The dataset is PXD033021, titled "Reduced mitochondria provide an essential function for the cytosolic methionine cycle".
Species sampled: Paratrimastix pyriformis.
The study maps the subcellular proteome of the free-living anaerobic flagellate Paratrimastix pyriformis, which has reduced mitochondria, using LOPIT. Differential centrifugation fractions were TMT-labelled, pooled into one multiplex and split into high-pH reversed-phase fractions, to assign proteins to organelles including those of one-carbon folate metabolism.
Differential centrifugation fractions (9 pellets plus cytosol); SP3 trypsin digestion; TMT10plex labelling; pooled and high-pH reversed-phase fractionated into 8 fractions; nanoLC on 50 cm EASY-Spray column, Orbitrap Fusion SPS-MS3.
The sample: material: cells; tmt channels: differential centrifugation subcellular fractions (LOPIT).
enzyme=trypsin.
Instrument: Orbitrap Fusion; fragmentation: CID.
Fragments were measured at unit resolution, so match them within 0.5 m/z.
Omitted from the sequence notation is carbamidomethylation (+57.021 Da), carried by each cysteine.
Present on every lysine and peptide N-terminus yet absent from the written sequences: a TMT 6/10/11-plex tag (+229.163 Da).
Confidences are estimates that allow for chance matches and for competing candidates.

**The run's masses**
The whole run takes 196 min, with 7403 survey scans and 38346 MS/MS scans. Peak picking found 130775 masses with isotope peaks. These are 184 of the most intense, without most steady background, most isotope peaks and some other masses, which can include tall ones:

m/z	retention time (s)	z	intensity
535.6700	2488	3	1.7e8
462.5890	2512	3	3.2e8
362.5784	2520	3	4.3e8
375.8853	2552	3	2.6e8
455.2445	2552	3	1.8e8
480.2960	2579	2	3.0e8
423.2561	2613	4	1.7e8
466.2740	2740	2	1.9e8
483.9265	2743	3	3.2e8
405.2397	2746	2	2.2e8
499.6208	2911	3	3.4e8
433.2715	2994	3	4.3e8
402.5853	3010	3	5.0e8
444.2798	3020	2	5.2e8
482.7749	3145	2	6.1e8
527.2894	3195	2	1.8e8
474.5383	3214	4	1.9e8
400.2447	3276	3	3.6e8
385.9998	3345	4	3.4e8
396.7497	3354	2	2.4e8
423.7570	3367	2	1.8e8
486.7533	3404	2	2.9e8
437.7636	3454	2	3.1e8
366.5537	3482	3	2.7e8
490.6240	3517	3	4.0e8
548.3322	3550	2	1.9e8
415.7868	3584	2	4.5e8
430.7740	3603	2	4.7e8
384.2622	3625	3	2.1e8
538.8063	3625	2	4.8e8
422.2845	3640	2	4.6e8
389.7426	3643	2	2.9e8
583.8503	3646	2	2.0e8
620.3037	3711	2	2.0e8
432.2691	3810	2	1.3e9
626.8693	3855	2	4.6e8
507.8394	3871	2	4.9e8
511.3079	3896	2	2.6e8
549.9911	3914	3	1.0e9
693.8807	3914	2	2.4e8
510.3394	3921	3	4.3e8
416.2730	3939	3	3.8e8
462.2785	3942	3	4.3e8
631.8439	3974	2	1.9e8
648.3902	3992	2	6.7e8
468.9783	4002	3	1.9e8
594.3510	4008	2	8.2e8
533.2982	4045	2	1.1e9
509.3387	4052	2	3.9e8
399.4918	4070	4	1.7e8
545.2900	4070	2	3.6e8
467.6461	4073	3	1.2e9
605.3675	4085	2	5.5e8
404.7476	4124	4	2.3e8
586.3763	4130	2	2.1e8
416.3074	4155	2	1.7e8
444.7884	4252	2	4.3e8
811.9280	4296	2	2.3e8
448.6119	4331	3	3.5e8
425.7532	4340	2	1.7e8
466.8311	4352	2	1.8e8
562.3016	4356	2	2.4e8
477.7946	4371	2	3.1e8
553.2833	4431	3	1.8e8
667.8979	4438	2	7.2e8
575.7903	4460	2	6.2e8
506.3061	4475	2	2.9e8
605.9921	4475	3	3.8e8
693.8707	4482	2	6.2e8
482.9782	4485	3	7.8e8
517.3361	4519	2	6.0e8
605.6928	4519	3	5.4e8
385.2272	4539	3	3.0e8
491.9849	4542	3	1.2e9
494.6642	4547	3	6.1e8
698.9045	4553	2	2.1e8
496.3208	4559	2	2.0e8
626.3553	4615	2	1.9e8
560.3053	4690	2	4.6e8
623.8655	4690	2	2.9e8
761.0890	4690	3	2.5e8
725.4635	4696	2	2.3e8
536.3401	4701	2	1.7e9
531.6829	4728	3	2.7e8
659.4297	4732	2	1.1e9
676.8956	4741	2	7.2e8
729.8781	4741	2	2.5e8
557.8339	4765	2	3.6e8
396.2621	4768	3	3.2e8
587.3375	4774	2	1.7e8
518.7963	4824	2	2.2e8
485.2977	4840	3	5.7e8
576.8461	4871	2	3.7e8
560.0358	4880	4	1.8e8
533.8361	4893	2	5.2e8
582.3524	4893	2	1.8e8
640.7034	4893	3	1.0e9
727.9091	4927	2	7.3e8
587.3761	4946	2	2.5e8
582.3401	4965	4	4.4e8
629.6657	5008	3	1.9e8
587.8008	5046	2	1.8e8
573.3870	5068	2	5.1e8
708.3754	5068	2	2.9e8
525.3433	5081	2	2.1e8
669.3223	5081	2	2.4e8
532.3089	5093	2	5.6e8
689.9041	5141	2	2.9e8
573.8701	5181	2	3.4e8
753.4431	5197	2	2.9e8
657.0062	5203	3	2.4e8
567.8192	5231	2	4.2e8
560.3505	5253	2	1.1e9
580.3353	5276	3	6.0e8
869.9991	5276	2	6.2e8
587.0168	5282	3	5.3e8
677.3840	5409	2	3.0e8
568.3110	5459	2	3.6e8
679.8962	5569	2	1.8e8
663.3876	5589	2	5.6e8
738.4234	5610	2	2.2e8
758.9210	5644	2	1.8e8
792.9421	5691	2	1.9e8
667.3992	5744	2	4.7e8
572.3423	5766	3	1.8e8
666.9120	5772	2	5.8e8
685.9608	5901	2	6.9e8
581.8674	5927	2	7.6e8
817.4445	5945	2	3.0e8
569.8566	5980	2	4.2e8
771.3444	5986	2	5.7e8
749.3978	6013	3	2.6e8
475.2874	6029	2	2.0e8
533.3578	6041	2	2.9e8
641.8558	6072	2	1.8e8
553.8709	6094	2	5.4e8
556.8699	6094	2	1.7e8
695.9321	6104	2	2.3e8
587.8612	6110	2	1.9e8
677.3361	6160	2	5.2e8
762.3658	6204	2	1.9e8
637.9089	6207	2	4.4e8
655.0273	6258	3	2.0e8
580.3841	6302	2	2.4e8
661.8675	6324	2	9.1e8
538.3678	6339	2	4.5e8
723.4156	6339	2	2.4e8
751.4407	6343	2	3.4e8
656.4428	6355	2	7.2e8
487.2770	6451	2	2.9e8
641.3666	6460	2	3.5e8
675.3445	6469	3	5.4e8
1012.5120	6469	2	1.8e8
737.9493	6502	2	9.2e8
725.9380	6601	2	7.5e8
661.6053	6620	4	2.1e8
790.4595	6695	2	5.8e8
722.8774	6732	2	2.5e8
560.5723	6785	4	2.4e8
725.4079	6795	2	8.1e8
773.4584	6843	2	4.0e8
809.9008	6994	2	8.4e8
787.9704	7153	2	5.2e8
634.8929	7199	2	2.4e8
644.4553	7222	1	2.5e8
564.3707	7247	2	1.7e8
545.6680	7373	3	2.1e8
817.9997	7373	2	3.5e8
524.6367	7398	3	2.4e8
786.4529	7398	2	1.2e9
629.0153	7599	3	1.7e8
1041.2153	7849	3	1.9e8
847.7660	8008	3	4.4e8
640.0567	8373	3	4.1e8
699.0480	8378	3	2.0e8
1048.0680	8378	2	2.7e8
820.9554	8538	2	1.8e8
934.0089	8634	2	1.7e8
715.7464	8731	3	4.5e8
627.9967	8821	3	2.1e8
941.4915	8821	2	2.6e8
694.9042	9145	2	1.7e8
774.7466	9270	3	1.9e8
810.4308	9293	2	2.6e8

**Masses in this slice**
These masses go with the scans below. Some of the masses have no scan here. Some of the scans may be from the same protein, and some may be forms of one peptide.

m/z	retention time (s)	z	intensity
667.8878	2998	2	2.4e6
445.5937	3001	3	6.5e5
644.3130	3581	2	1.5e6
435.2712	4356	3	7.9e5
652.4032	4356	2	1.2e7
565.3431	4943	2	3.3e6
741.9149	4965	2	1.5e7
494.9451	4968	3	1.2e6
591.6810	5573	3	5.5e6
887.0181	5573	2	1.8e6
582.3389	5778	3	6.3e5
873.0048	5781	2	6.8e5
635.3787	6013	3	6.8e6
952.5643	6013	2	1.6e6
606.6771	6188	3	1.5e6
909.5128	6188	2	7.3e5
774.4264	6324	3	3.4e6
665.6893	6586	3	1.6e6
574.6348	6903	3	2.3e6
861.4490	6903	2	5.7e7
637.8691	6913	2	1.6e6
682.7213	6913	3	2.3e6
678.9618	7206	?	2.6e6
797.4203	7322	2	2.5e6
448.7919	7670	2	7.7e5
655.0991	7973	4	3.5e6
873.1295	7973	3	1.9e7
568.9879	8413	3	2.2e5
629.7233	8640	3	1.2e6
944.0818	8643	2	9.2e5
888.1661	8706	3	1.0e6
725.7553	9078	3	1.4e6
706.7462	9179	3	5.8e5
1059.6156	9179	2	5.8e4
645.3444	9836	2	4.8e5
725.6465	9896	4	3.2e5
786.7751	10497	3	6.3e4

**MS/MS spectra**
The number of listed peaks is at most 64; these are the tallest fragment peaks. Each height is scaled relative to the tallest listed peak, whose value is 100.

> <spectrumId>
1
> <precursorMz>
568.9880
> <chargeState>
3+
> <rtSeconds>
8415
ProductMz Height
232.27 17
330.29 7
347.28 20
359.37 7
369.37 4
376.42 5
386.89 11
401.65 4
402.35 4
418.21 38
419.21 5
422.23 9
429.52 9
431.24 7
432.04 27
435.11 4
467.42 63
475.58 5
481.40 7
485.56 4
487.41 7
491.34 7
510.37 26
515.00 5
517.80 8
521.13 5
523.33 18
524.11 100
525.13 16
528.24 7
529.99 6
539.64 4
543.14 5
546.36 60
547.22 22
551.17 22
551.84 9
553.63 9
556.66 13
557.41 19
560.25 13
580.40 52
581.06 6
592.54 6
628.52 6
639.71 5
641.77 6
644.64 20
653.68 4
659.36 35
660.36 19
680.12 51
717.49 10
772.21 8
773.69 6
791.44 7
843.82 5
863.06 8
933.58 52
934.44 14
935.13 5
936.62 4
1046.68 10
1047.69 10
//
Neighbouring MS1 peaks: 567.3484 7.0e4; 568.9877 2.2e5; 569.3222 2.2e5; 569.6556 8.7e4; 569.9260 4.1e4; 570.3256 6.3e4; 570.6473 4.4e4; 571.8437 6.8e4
Proposed sequence: GLLDYAAILQADGR
Estimated confidence: 99%
Runners-up: none
Assignments: 232.27 is y2; 347.28 is y3; 386.89 is y7++; 418.21 is y4; 419.21 is y4 isotope; 422.23 is y8++; 432.04 is b6++; 467.42 is b7++; 515.00 is b8-H2O++; 524.11 is b8++; 528.24 is y5-H2O; 546.36 is y5; 547.22 is y5 isotope; 580.40 is b9++; 628.52 is b4; 644.64 is b10++ or y12-H2O++; 659.36 is y6; 660.36 is y6 isotope; 680.12 is b11++; 791.44 is b5; 933.58 is b7; 934.44 is b7 isotope; 1046.68 is b8

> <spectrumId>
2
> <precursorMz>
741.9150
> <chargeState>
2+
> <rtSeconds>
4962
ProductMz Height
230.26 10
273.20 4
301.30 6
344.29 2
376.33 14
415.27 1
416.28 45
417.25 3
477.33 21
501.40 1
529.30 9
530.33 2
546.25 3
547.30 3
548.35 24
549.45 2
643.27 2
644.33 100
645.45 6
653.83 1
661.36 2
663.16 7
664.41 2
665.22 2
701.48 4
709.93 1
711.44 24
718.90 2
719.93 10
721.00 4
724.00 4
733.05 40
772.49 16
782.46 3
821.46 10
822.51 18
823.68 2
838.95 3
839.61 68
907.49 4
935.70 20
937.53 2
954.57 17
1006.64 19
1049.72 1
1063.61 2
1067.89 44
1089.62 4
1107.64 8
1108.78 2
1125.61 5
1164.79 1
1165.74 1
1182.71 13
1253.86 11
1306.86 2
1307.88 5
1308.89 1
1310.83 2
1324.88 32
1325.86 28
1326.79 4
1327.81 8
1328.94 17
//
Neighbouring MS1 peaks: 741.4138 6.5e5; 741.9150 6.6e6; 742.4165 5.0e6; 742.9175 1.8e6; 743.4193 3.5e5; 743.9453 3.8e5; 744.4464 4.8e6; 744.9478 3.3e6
Proposed sequence: ADLDQYATK
Estimated confidence: 99%
Runners-up: none
Assignments: 273.20 is a1; 301.30 is b1; 376.33 is y1; 416.28 is b2; 417.25 is b2 isotope; 477.33 is y2; 501.40 is a3; 529.30 is b3; 548.35 is y3; 549.45 is y3 isotope; 644.33 is b4; 645.45 is b4 isotope; 711.44 is y4; 733.05 is precursor-H2O++; 772.49 is b5; 821.46 is y5-H2O; 822.51 is y5-NH3; 823.68 is y5-NH3 isotope; 839.61 is y5; 907.49 is a6; 935.70 is b6; 954.57 is y6; 1006.64 is b7; 1067.89 is y7; 1089.62 is b8-H2O; 1107.64 is b8; 1108.78 is b8 isotope; 1182.71 is y8

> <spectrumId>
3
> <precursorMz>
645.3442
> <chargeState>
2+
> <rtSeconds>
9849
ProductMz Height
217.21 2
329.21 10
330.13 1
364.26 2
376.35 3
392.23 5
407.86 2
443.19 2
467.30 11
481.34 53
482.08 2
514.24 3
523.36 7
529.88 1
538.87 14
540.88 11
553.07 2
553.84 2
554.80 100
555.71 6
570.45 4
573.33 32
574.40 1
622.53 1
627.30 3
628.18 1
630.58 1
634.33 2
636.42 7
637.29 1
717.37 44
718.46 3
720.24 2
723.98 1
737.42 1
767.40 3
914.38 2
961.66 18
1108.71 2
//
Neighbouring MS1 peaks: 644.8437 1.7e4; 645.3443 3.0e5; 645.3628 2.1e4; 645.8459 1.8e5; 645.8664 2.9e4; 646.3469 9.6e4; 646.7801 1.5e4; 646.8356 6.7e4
Proposed sequence: LNIM(+15.99)PFFY
Estimated confidence: 99%
Runners-up: none
Assignments: 329.21 is y2; 570.45 is b3; 573.33 is y4; 574.40 is y4 isotope; 636.42 is precursor-H2O++; 717.37 is b4; 718.46 is b4 isotope; 720.24 is y5; 961.66 is b6; 1108.71 is b7

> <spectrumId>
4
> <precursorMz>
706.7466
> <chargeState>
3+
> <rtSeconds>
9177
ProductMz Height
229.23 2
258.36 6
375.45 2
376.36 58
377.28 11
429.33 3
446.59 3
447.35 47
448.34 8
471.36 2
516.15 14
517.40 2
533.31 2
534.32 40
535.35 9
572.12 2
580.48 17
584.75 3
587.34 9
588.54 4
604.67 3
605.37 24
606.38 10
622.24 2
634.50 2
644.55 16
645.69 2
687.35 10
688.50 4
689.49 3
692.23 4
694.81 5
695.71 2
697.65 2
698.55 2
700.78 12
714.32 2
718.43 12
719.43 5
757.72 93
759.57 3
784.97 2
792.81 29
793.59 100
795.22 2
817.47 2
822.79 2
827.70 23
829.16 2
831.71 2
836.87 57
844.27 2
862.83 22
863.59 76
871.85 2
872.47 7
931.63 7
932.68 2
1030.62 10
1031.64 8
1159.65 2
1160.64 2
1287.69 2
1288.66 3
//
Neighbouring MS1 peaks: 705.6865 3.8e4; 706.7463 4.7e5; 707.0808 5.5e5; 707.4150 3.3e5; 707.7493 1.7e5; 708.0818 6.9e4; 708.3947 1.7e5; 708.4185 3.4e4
Proposed sequence: QITDPFVEQLLASAK
Estimated confidence: 99%
Runners-up: none
Assignments: 376.36 is y1; 377.28 is y1 isotope; 429.33 is y2-H2O; 447.35 is y2; 448.34 is y2 isotope; 516.15 is b7++; 517.40 is y3-NH3; 534.32 is y3; 535.35 is y3 isotope; 580.48 is b8++; 587.34 is y4-H2O; 588.54 is y4-H2O isotope; 605.37 is y4; 606.38 is y4 isotope; 644.55 is b9++; 687.35 is b4; 688.50 is b4 isotope; 718.43 is y5; 719.43 is y5 isotope; 757.72 is b11++; 792.81 is b12++; 827.70 is b13-H2O++; 836.87 is b13++; 862.83 is b14-H2O++; 931.63 is b6; 932.68 is b6 isotope; 1030.62 is b7; 1031.64 is b7 isotope; 1159.65 is b8; 1287.69 is b9

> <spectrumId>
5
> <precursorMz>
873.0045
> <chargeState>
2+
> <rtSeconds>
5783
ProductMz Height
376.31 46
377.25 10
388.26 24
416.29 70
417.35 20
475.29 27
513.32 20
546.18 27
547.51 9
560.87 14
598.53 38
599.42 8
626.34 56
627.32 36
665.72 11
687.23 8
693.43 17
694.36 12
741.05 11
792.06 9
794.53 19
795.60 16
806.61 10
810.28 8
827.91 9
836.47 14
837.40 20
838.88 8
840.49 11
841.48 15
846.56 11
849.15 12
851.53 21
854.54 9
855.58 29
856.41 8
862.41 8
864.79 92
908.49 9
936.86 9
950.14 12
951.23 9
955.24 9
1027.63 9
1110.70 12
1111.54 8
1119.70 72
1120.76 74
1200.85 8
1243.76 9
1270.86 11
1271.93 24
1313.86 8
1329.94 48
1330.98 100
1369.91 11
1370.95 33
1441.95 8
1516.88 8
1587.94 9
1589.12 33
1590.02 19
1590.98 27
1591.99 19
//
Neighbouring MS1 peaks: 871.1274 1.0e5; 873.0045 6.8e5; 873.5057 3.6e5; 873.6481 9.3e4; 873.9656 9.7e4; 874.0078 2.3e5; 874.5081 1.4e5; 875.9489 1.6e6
Proposed sequence: GEPLPNNTFAVK
Estimated confidence: 99%
Runners-up: none
Assignments: 376.31 is y1; 377.25 is y1 isotope; 388.26 is a2; 416.29 is b2; 417.35 is b2 isotope; 475.29 is y2; 513.32 is b3; 626.34 is b4; 665.72 is y10++; 693.43 is y4; 794.53 is y5; 837.40 is b6; 908.49 is y6; 1119.70 is y8; 1329.94 is y10; 1369.91 is b11; 1441.95 is y11-NH3

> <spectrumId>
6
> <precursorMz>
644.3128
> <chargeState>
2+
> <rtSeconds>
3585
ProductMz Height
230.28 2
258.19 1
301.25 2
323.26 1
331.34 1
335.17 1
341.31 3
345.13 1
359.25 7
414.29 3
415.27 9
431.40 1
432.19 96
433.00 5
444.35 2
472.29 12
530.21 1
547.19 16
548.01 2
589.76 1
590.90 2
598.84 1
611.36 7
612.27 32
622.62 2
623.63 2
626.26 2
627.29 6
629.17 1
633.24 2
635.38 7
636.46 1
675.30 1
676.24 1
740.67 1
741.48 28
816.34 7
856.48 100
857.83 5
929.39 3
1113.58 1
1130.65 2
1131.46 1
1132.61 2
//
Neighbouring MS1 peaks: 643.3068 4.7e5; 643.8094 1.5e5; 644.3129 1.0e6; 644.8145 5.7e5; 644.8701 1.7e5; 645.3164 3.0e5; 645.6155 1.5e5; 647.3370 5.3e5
Proposed sequence: ELPGDDPCR
Estimated confidence: 99%
Runners-up: none
Assignments: 335.17 is y2; 359.25 is b1; 414.29 is y3-H2O; 415.27 is y3-NH3; 432.19 is y3; 433.00 is y3 isotope; 472.29 is b2; 547.19 is y4; 548.01 is y4 isotope; 626.26 is b4; 635.38 is precursor-H2O++; 741.48 is b5; 816.34 is y7; 856.48 is b6; 929.39 is y8

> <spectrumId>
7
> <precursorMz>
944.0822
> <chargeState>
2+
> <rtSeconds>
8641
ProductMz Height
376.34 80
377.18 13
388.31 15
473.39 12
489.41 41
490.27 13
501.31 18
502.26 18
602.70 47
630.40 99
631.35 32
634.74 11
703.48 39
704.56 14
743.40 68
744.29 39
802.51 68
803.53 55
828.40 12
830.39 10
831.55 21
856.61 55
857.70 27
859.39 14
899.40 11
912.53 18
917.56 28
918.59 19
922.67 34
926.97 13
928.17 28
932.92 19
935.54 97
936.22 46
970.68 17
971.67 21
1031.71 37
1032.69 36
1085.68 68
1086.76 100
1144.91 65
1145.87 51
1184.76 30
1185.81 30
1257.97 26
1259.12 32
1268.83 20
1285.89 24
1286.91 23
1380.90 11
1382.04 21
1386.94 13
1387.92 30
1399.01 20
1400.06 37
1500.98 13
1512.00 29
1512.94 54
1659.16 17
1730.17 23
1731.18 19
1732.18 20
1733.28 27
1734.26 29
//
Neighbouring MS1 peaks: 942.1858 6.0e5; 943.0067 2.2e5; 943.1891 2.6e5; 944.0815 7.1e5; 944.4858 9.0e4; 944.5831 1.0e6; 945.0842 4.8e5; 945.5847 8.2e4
Proposed sequence: GTIEILNDVTLIK
Estimated confidence: 99%
Runners-up: none
Assignments: 376.34 is y1; 377.18 is y1 isotope; 388.31 is b2; 473.39 is a3; 489.41 is y2; 490.27 is y2 isotope; 501.31 is b3; 602.70 is y3; 630.40 is b4; 631.35 is b4 isotope; 703.48 is y4; 704.56 is y4 isotope; 743.40 is b5; 744.29 is b5 isotope; 802.51 is y5; 856.61 is b6; 857.70 is b6 isotope; 917.56 is y6; 918.59 is y6 isotope; 935.54 is precursor-H2O++; 970.68 is b7; 1031.71 is y7; 1085.68 is b8; 1144.91 is y8; 1145.87 is y8 isotope; 1184.76 is b9; 1257.97 is y9; 1268.83 is b10-NH3; 1285.89 is b10; 1286.91 is b10 isotope; 1380.90 is b11-H2O; 1386.94 is y10; 1399.01 is b11; 1512.00 is b12

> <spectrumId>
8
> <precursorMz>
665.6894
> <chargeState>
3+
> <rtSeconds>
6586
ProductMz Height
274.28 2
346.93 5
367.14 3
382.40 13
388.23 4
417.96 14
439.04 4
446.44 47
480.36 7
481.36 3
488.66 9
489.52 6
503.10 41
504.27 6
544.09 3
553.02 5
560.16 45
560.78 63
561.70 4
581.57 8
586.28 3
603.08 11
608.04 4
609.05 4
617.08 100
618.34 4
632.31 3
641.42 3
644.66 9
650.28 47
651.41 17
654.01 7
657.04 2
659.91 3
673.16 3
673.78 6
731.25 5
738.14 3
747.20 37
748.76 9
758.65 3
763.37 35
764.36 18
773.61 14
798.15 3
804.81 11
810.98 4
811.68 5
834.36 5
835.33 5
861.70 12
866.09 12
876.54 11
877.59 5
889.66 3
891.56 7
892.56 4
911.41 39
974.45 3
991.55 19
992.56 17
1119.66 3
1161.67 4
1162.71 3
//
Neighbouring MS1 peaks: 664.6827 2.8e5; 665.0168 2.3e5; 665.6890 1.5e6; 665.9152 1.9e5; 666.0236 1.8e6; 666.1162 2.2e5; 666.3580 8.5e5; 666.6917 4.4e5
Proposed sequence: HIPDAAGLDLLM(+15.99)DNVR
Estimated confidence: 99%
Runners-up: none
Assignments: 274.28 is y2; 367.14 is b1; 382.40 is b5++ or y6++; 388.23 is y3; 417.96 is b6++; 446.44 is b7++; 480.36 is b2; 481.36 is b2 isotope; 503.10 is y4 or b8++; 553.02 is y9++; 560.78 is b9++; 581.57 is y10++; 617.08 is b10++ or y11++; 632.31 is y5-H2O; 650.28 is y5; 651.41 is y5 isotope; 747.20 is b12++; 758.65 is y14++; 763.37 is y6; 764.36 is y6 isotope; 804.81 is b13++; 834.36 is b6; 861.70 is b14++; 876.54 is y7; 877.59 is y7 isotope; 891.56 is b7; 892.56 is b7 isotope; 911.41 is b15++; 991.55 is y8; 1119.66 is b9; 1161.67 is y10; 1162.71 is y10 isotope

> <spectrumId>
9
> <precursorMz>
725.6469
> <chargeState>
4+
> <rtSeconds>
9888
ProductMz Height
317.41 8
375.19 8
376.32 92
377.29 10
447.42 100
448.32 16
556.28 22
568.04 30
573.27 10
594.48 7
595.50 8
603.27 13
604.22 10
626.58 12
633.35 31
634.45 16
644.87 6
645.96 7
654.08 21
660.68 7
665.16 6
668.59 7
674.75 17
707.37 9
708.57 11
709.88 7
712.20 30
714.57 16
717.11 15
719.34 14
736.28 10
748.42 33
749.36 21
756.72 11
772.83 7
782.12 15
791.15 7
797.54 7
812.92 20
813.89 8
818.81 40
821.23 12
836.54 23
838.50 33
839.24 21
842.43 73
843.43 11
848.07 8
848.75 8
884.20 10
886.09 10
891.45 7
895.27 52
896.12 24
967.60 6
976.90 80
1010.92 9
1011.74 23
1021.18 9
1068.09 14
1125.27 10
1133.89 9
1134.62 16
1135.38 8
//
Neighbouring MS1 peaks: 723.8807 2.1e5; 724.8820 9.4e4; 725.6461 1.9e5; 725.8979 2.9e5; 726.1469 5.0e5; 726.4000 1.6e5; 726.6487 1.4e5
Proposed sequence: unidentified

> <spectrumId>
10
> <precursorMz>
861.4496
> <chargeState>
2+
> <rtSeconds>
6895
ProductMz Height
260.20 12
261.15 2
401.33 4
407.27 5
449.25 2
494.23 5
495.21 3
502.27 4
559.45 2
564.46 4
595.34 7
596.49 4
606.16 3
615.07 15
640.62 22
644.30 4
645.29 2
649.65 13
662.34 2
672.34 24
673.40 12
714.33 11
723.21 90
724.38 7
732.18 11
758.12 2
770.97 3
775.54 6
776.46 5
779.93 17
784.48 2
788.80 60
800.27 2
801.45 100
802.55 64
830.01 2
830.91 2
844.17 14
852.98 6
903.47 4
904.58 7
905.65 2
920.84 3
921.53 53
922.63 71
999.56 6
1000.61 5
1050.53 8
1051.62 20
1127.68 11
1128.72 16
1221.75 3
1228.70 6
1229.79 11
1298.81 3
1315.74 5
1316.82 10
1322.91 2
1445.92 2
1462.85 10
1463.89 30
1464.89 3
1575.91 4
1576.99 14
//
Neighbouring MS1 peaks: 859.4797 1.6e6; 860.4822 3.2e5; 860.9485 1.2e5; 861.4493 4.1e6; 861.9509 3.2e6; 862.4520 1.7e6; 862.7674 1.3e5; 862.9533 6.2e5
Proposed sequence: GNTGLEPTQTSFLQ
Estimated confidence: 99%
Runners-up: none
Assignments: 260.20 is y2; 401.33 is b2; 407.27 is y3; 494.23 is y4; 502.27 is b3; 559.45 is b4; 595.34 is y5; 644.30 is a5; 672.34 is b5; 673.40 is b5 isotope; 723.21 is y6; 724.38 is y6 isotope; 784.48 is b6-NH3; 801.45 is b6; 802.55 is b6 isotope; 903.47 is y8-H2O; 904.58 is y8-NH3; 905.65 is y8-NH3 isotope; 921.53 is y8; 999.56 is b8; 1050.53 is y9; 1127.68 is b9; 1228.70 is b10; 1298.81 is b11-NH3; 1315.74 is b11; 1462.85 is b12; 1575.91 is b13

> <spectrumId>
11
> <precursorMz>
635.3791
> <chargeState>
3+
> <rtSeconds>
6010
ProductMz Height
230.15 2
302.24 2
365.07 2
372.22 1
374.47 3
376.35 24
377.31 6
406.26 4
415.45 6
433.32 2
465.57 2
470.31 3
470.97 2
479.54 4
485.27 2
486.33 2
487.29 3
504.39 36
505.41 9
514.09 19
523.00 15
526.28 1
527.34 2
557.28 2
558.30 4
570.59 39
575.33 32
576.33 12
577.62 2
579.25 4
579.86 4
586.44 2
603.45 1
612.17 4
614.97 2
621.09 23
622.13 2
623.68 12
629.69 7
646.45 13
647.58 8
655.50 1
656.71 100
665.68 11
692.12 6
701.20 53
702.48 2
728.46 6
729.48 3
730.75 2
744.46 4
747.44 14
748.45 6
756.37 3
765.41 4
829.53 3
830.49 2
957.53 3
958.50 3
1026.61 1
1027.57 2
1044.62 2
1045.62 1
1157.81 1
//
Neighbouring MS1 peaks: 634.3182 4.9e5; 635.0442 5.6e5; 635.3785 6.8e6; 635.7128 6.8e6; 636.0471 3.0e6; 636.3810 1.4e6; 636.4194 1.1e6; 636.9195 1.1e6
Proposed sequence: AALTAATQSLTAAQK
Estimated confidence: 99%
Runners-up: none
Assignments: 372.22 is b2; 376.35 is y1; 377.31 is y1 isotope; 406.26 is b7-H2O++; 415.45 is b7++; 470.31 is b8-H2O++; 479.54 is b8++; 486.33 is y2-H2O; 487.29 is y2-NH3; 504.39 is y2; 505.41 is y2 isotope; 514.09 is b9-H2O++; 523.00 is b9++; 557.28 is y3-H2O; 570.59 is b10-H2O++; 575.33 is y3; 576.33 is y3 isotope; 586.44 is b4; 621.09 is b11-H2O++; 646.45 is y4; 656.71 is b12-H2O++; 665.68 is b12++; 692.12 is b13-H2O++; 701.20 is b13++; 728.46 is b6; 747.44 is y5; 748.45 is y5 isotope; 829.53 is b7; 830.49 is b7 isotope; 957.53 is b8; 1044.62 is b9; 1045.62 is b9 isotope

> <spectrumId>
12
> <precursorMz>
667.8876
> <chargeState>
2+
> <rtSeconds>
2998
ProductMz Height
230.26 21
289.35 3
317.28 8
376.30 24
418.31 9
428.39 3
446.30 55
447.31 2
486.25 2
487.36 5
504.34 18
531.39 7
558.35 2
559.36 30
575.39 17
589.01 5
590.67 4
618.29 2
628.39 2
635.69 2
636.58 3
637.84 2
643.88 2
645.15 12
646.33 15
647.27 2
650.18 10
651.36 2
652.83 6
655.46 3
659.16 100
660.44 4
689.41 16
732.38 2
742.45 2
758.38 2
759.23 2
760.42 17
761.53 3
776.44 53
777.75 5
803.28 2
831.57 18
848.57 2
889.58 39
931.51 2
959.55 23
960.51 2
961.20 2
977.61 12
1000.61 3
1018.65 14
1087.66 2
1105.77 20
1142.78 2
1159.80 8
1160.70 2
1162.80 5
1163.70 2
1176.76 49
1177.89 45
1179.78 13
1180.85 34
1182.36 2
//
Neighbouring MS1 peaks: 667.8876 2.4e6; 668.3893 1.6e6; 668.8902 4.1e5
Proposed sequence: SEISNAQK
Estimated confidence: 99%
Runners-up: none
Assignments: 289.35 is a1; 317.28 is b1; 376.30 is y1; 418.31 is a2; 428.39 is b2-H2O; 446.30 is b2; 447.31 is b2 isotope; 487.36 is y2-NH3; 504.34 is y2; 531.39 is a3; 558.35 is y3-NH3; 559.36 is b3; 575.39 is y3; 628.39 is b4-H2O; 646.33 is b4; 647.27 is b4 isotope; 659.16 is precursor-H2O++; 689.41 is y4; 732.38 is a5; 742.45 is b5-H2O; 758.38 is y5-H2O; 760.42 is b5; 761.53 is b5 isotope; 776.44 is y5; 831.57 is b6; 889.58 is y6; 959.55 is b7; 960.51 is b7 isotope; 1000.61 is y7-H2O; 1018.65 is y7

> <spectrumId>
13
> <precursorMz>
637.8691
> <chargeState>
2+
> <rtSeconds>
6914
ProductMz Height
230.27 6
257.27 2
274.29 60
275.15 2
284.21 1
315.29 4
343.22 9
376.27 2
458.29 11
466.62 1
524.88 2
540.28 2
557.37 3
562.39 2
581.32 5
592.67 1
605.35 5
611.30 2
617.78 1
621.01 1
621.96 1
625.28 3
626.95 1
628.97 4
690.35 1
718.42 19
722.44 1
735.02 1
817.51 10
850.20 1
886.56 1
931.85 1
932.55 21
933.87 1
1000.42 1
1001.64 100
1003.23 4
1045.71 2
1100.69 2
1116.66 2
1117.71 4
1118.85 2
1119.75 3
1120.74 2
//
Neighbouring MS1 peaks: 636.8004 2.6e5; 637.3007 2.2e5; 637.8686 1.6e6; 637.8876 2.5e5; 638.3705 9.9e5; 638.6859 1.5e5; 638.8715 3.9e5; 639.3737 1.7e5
Proposed sequence: IDFIPADVR
Estimated confidence: 99%
Runners-up: none
Assignments: 257.27 is y2-NH3; 274.29 is y2; 315.29 is a1; 343.22 is b1; 458.29 is b2; 557.37 is y5; 605.35 is b3; 628.97 is precursor-H2O++; 718.42 is b4; 817.51 is y7; 886.56 is b6; 932.55 is y8; 1001.64 is b7; 1100.69 is b8

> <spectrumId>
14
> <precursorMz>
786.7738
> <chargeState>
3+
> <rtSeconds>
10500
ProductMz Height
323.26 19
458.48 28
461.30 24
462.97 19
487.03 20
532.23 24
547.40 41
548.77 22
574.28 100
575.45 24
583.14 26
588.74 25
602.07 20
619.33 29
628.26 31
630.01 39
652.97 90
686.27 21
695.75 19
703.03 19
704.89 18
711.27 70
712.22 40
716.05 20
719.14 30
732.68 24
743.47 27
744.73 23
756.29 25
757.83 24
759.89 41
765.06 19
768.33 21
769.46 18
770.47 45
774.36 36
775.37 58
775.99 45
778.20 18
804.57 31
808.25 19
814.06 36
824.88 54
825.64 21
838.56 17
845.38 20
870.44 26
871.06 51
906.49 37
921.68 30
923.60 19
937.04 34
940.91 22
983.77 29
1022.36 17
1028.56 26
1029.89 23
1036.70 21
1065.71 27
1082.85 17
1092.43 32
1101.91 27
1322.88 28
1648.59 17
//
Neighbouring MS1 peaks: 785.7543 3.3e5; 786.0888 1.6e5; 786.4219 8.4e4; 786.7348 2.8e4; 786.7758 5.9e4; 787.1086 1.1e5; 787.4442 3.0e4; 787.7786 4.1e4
Proposed sequence: SVLVDYWTELVLHGLQTR
Estimated confidence: 99%
Runners-up: none
Assignments: 574.28 is y5; 575.45 is y5 isotope; 583.14 is y10++; 628.26 is b4; 652.97 is b9-H2O++; 711.27 is y6; 712.22 is y6 isotope; 743.47 is b5; 768.33 is b11++; 808.25 is y13++; 824.88 is b12++; 906.49 is b6; 921.68 is b14++; 923.60 is y8; 1036.70 is y9; 1092.43 is b7 or b17++

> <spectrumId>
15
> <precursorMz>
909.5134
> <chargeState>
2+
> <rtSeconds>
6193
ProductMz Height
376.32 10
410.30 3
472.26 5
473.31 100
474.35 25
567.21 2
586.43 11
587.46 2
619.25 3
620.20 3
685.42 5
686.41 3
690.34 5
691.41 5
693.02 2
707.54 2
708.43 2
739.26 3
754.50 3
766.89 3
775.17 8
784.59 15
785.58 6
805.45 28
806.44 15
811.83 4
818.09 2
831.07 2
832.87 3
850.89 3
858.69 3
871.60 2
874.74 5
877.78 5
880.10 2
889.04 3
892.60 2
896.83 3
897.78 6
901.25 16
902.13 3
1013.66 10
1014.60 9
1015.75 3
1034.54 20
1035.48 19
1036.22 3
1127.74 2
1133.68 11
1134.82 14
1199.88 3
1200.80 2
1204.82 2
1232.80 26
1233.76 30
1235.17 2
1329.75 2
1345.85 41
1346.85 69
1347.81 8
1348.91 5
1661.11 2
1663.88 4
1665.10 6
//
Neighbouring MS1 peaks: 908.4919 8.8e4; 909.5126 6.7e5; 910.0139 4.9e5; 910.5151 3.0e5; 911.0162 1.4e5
Proposed sequence: AGNFADNDVVIPK
Estimated confidence: 99%
Runners-up: none
Assignments: 376.32 is y1; 472.26 is b3; 473.31 is y2; 474.35 is y2 isotope; 586.43 is y3; 587.46 is y3 isotope; 619.25 is b4; 685.42 is y4; 686.41 is y4 isotope; 690.34 is b5; 784.59 is y5; 785.58 is y5 isotope; 805.45 is b6; 806.44 is b6 isotope; 1013.66 is y7; 1034.54 is b8; 1133.68 is b9; 1232.80 is b10; 1329.75 is y10-NH3; 1345.85 is b11; 1346.85 is y10; 1347.81 is y10 isotope

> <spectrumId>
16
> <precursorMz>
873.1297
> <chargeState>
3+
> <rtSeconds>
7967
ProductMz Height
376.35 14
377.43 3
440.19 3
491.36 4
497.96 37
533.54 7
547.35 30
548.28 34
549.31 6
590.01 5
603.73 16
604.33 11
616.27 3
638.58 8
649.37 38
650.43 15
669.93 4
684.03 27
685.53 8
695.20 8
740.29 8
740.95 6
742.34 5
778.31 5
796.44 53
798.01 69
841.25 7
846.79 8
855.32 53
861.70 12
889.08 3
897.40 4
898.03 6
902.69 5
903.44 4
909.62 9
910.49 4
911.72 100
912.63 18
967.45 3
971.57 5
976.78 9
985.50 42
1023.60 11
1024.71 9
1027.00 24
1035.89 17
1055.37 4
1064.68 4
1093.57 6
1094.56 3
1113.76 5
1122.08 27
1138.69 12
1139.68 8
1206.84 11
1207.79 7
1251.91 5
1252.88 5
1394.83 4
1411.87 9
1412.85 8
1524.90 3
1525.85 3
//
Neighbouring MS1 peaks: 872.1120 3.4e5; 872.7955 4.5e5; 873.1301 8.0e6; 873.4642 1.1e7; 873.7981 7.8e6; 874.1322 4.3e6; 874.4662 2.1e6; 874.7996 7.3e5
Proposed sequence: LVNEGHDVICLDNLFTGDK
Estimated confidence: 99%
Runners-up: none
Assignments: 376.35 is y1; 377.43 is y1 isotope; 491.36 is y2; 497.96 is b7++; 547.35 is b8++; 548.28 is y3; 549.31 is y3 isotope; 603.73 is b9++; 649.37 is y4; 650.43 is y4 isotope; 684.03 is b10++; 685.53 is b4; 740.29 is b11++; 742.34 is b5; 796.44 is y5; 798.01 is b12++; 855.32 is b13++; 902.69 is b14-H2O++; 909.62 is y6; 910.49 is y6 isotope; 911.72 is b14++; 985.50 is b15++; 1023.60 is y7; 1027.00 is b16-H2O++ or b16-NH3++; 1035.89 is b16++; 1093.57 is b8; 1094.56 is b8 isotope; 1138.69 is y8; 1139.68 is y8 isotope; 1206.84 is b9; 1207.79 is b9 isotope; 1251.91 is y9; 1252.88 is y9 isotope; 1411.87 is y10; 1412.85 is y10 isotope; 1524.90 is y11; 1525.85 is y11 isotope

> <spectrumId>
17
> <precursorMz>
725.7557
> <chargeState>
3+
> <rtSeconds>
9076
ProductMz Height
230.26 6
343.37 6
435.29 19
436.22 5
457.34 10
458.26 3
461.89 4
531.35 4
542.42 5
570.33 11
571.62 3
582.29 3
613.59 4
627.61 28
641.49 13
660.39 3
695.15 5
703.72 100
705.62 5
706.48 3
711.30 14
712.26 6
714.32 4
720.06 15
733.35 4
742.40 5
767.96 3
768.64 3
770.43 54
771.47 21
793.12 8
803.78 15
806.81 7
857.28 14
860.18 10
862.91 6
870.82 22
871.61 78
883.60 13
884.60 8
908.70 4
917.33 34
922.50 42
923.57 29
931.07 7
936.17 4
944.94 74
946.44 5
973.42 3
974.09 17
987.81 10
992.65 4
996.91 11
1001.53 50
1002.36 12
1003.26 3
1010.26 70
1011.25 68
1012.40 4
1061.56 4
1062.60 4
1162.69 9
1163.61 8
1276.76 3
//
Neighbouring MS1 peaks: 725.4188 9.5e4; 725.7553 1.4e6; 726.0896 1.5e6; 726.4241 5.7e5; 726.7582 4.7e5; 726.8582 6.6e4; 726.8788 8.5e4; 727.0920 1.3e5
Proposed sequence: LNIAELLTRPNFEFIR
Estimated confidence: 99%
Runners-up: none
Assignments: 343.37 is b1; 435.29 is y3; 436.22 is y3 isotope; 457.34 is b2; 458.26 is b2 isotope; 461.89 is y7++; 542.42 is a3; 570.33 is b3; 627.61 is b9++; 641.49 is b4; 703.72 is y11++; 711.30 is y5; 712.26 is y5 isotope; 720.06 is precursor-H2O+++; 767.96 is y12++; 770.43 is b5; 771.47 is b5 isotope; 803.78 is y13++; 806.81 is b12++; 860.18 is y14++; 870.82 is b13++; 883.60 is b6; 884.60 is b6 isotope; 917.33 is y15++; 922.50 is y7; 923.57 is y7 isotope; 944.94 is b14++; 1001.53 is b15++; 1061.56 is y8-NH3; 1162.69 is y9-NH3; 1163.61 is y9-NH3 isotope

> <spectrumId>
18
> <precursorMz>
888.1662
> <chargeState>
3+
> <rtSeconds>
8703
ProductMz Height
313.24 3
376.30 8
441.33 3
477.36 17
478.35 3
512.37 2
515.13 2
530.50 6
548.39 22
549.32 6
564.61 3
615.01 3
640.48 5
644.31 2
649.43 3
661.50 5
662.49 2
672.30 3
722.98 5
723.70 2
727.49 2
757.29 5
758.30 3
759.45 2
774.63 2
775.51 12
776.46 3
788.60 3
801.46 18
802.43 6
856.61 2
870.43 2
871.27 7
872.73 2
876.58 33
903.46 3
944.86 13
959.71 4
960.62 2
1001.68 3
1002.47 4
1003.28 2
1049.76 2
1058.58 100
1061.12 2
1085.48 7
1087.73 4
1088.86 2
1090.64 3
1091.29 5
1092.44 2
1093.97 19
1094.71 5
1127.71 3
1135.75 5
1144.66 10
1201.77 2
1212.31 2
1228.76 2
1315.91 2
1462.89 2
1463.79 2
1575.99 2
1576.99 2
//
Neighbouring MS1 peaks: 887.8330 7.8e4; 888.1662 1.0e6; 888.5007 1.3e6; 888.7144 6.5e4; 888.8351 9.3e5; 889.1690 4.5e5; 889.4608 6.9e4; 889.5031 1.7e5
Compared with scan 10, this peptide measures about 940.59 Da heavier. The peaks in common include scan 10's b5, b6, b9, b10 and b12.
Proposed sequence: GNTGLEPTQTSFLQALNIATK
Estimated confidence: 99%
Runners-up: none
Assignments: 376.30 is y1; 477.36 is y2; 478.35 is y2 isotope; 548.39 is y3; 549.32 is y3 isotope; 615.01 is b10++; 649.43 is b11-H2O++; 661.50 is y4; 662.49 is y4 isotope; 672.30 is b5; 722.98 is b12-H2O++; 775.51 is y5; 776.46 is y5 isotope; 788.60 is b13++; 801.46 is b6; 802.43 is b6 isotope; 944.86 is b16++; 959.71 is y7; 960.62 is y7 isotope; 1001.68 is b17++; 1087.73 is y8; 1088.86 is y8 isotope; 1093.97 is b19++; 1127.71 is b9; 1228.76 is b10; 1462.89 is b12; 1463.79 is b12 isotope

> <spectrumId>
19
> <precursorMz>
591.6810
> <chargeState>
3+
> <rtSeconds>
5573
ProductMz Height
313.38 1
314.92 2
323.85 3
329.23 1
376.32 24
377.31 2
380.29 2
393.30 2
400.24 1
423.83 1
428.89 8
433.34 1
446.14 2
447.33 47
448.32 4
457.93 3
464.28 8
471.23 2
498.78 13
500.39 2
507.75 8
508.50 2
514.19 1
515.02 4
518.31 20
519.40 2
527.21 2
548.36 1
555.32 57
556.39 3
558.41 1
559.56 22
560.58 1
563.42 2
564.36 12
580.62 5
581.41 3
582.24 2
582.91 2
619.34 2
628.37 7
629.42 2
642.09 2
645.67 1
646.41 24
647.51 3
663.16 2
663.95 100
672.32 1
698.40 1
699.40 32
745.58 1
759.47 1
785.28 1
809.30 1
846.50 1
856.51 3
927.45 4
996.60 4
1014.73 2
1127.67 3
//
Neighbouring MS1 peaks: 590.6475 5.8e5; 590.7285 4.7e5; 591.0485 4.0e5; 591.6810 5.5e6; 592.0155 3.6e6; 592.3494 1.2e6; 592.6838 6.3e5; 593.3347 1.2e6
Proposed sequence: DQAQLAASIQAAK
Estimated confidence: 99%
Runners-up: none
Assignments: 323.85 is y4++; 376.32 is y1; 377.31 is y1 isotope; 428.89 is b6++; 447.33 is y2; 448.32 is y2 isotope; 464.28 is b7++; 498.78 is b8-H2O++; 500.39 is y3-H2O; 507.75 is b8++; 518.31 is y3; 519.40 is y3 isotope; 555.32 is b9-H2O++; 564.36 is b9++; 646.41 is y4; 647.51 is y4 isotope; 663.95 is b11++; 699.40 is b12++; 846.50 is y6; 856.51 is b6; 927.45 is b7; 996.60 is b8-H2O; 1127.67 is b9

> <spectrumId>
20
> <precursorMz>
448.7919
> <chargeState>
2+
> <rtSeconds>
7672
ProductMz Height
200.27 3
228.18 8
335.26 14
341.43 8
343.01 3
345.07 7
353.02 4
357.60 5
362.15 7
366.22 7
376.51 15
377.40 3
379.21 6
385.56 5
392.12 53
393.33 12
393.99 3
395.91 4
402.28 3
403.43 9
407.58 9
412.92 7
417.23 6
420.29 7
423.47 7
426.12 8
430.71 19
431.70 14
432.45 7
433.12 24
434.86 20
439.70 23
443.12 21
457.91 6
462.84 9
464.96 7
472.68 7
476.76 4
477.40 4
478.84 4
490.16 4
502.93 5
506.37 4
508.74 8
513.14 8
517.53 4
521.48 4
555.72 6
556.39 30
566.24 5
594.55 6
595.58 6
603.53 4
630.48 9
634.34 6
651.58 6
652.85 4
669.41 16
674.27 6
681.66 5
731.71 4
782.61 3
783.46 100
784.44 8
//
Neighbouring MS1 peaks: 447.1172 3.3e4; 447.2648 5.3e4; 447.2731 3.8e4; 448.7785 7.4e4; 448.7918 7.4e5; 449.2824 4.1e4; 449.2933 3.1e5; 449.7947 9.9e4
Proposed sequence: unidentified

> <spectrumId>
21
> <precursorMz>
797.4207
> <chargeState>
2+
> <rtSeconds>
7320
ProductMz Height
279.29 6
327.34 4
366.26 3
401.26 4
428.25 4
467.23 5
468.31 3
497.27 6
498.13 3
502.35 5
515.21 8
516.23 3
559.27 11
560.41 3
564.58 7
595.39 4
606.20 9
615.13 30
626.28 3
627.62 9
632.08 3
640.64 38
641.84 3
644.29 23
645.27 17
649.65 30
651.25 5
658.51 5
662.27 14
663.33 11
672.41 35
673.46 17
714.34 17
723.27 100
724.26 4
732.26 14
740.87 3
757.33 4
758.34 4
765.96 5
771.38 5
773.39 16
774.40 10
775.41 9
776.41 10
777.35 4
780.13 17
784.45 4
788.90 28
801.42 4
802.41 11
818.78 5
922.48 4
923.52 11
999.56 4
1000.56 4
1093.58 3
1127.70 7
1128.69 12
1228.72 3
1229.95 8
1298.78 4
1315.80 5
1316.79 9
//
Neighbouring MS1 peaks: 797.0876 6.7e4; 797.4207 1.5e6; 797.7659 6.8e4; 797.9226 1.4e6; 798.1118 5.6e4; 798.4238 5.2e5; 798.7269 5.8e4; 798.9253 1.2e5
Against scan 10, the neutral mass is about 128.06 Da lighter. The peaks in common include that scan's b3, b4, b5, b6, b8, b9, b10 and b11. Moved by the same mass: that scan's y3 to 279.29 (y2 here), y4 to 366.26 (y3 here), y5 to 467.23 (y4 here), y6 to 595.39 (y5 here), y9 to 922.48 (y8 here).
Proposed sequence: GNTGLEPTQTSFL
Estimated confidence: 99%
Runners-up: none
Assignments: 279.29 is y2; 366.26 is y3; 401.26 is b2; 467.23 is y4; 502.35 is b3; 559.27 is b4; 560.41 is b4 isotope; 595.39 is y5; 644.29 is a5; 672.41 is b5; 673.46 is b5 isotope; 773.39 is a6; 776.41 is y7-NH3; 777.35 is y7-NH3 isotope; 784.45 is b6-NH3; 801.42 is b6; 922.48 is y8; 999.56 is b8; 1127.70 is b9; 1228.72 is b10; 1298.78 is b11-NH3; 1315.80 is b11

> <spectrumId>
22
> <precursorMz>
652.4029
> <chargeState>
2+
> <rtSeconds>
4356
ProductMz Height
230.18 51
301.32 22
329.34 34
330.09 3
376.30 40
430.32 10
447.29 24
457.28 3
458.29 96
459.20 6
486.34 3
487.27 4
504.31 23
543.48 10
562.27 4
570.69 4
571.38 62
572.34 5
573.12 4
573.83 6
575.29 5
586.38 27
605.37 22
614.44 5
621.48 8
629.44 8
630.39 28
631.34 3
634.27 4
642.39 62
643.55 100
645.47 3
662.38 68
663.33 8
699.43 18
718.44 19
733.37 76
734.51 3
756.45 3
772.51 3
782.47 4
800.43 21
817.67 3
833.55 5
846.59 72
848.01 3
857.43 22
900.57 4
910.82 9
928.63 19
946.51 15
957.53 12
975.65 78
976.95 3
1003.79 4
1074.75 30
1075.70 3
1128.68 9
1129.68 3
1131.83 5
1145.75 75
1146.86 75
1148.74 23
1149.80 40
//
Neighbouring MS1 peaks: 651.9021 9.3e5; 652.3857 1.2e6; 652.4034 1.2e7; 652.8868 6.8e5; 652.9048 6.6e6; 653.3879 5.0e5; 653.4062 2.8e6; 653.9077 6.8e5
Proposed sequence: VELAGTQK
Estimated confidence: 99%
Runners-up: none
Assignments: 301.32 is a1; 329.34 is b1; 376.30 is y1; 430.32 is a2; 458.29 is b2; 459.20 is b2 isotope; 486.34 is y2-H2O; 487.27 is y2-NH3; 504.31 is y2; 543.48 is a3; 571.38 is b3; 572.34 is b3 isotope; 605.37 is y3; 614.44 is a4; 642.39 is b4; 643.55 is precursor-H2O++; 645.47 is y4-NH3; 662.38 is y4; 663.33 is y4 isotope; 699.43 is b5; 733.37 is y5; 734.51 is y5 isotope; 772.51 is a6; 782.47 is b6-H2O; 800.43 is b6; 846.59 is y6; 900.57 is a7; 928.63 is b7; 957.53 is y7-H2O; 975.65 is y7

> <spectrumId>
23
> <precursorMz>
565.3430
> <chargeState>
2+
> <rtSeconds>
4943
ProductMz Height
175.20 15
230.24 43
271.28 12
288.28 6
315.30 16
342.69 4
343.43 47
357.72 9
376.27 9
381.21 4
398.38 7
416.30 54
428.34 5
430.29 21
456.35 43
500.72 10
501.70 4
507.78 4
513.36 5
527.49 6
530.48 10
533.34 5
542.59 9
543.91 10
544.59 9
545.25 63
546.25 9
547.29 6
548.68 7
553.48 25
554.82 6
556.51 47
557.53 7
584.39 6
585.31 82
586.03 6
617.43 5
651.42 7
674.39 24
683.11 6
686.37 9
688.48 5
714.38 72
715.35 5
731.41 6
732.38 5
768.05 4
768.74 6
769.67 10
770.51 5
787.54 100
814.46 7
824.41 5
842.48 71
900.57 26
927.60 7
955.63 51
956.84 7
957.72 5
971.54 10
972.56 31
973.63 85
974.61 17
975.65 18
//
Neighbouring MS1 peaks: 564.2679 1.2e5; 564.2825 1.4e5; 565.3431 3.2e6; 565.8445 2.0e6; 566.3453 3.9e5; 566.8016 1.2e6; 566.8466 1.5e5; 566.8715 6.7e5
Proposed sequence: ILEEQLR
Estimated confidence: 50%
Runners-up: LLEEQIR (prob. 50%)
Mass alone cannot separate the I and L versions.
Assignments, taking the likeliest candidate: 175.20 is y1; 271.28 is y2-NH3; 288.28 is y2; 315.30 is a1; 343.43 is b1; 398.38 is y3-H2O; 416.30 is y3; 428.34 is a2; 456.35 is b2; 545.25 is y4; 546.25 is y4 isotope; 556.51 is precursor-H2O++; 585.31 is b3; 674.39 is y5; 714.38 is b4; 715.35 is b4 isotope; 787.54 is y6; 824.41 is b5-H2O; 842.48 is b5; 927.60 is a6; 955.63 is b6

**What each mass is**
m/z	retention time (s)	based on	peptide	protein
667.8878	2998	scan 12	SEISNAQK	Dynein heavy chain (A0ABQ8U988)
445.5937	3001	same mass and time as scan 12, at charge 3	SEISNAQK	Dynein heavy chain (A0ABQ8U988)
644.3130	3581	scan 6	ELPGDDPCR	UDP-glucuronic acid decarboxylase 1 (A0ABQ8U5L2)
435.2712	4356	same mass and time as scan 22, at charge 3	VELAGTQK	Dynein heavy chain (A0ABQ8U988)
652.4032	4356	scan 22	VELAGTQK	Dynein heavy chain (A0ABQ8U988)
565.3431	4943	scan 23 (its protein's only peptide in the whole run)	ILEEQLR (I or L uncertain)	Serine/threonine protein phosphatase (A0ABQ8UM61) (rests on one peptide)
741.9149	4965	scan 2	ADLDQYATK	Dynein heavy chain (A0ABQ8U988)
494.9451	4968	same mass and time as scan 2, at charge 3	ADLDQYATK	Dynein heavy chain (A0ABQ8U988)
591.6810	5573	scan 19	DQAQLAASIQAAK	Dynein heavy chain (A0ABQ8U988)
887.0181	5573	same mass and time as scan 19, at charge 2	DQAQLAASIQAAK	Dynein heavy chain (A0ABQ8U988)
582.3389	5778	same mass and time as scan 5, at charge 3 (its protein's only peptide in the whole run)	GEPLPNNTFAVK	Uncharacterized protein (A0ABQ8U6V1) (rests on one peptide)
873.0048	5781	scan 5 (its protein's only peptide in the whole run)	GEPLPNNTFAVK	Uncharacterized protein (A0ABQ8U6V1) (rests on one peptide)
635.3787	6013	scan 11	AALTAATQSLTAAQK	Dynein heavy chain (A0ABQ8U988)
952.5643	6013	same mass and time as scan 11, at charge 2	AALTAATQSLTAAQK	Dynein heavy chain (A0ABQ8U988)
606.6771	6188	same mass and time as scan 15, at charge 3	AGNFADNDVVIPK	60S acidic ribosomal protein P0 (A0ABQ8UW67)
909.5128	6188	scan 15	AGNFADNDVVIPK	60S acidic ribosomal protein P0 (A0ABQ8UW67)
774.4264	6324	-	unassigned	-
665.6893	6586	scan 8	HIPDAAGLDLLM(+15.99)DNVR	60S acidic ribosomal protein P0 (A0ABQ8UW67)
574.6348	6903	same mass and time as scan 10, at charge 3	GNTGLEPTQTSFLQ	60S acidic ribosomal protein P0 (A0ABQ8UW67)
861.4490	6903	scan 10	GNTGLEPTQTSFLQ	60S acidic ribosomal protein P0 (A0ABQ8UW67)
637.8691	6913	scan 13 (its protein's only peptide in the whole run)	IDFIPADVR	Hydrocephalus-inducing protein (A0ABQ8UWF2) (rests on one peptide)
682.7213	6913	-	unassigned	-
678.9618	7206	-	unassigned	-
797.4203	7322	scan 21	GNTGLEPTQTSFL	60S acidic ribosomal protein P0 (A0ABQ8UW67)
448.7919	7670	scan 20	unassigned	-
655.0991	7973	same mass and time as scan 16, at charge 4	LVNEGHDVICLDNLFTGDK	UDP-glucuronic acid decarboxylase 1 (A0ABQ8U5L2)
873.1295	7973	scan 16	LVNEGHDVICLDNLFTGDK	UDP-glucuronic acid decarboxylase 1 (A0ABQ8U5L2)
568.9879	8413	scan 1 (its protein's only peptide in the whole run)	GLLDYAAILQADGR	Homeodomain protein (A0ABQ8UYM8) (rests on one peptide)
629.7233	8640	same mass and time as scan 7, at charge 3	GTIEILNDVTLIK	60S acidic ribosomal protein P0 (A0ABQ8UW67)
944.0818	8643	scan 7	GTIEILNDVTLIK	60S acidic ribosomal protein P0 (A0ABQ8UW67)
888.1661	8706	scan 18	GNTGLEPTQTSFLQALNIATK	60S acidic ribosomal protein P0 (A0ABQ8UW67)
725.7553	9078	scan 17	LNIAELLTRPNFEFIR	UDP-glucuronic acid decarboxylase 1 (A0ABQ8U5L2)
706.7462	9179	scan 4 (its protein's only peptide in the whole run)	QITDPFVEQLLASAK	Protein kinase domain-containing protein (A0ABQ8UPN3) (rests on one peptide)
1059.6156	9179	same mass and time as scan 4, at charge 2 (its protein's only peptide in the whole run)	QITDPFVEQLLASAK	Protein kinase domain-containing protein (A0ABQ8UPN3) (rests on one peptide)
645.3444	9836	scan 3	LNIM(+15.99)PFFY	60S acidic ribosomal protein P0 (A0ABQ8UW67)
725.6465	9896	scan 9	unassigned	-
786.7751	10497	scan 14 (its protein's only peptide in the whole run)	SVLVDYWTELVLHGLQTR	Crossover junction endonuclease MUS81 (A0ABQ8UMU9) (rests on one peptide)

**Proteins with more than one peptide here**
- Scans 2, 11, 12, 19 and 22: 5 peptides of Dynein heavy chain (PAPYR_11509, A0ABQ8U988). These scans cover residues 310-322, 334-341, 422-436, 522-530 and 645-652 of its 1203 residues.
- Scans 3, 7, 8, 10, 15, 18 and 21: 7 peptides of 60S acidic ribosomal protein P0 (PAPYR_723, A0ABQ8UW67). These scans cover residues 71-86, 116-149, 153-165 and 181-188 of its 313 residues.
- Scans 6, 16 and 17: 3 peptides of UDP-glucuronic acid decarboxylase 1 (PAPYR_10609, A0ABQ8U5L2). These scans cover residues 33-67 and 279-287 of its 336 residues.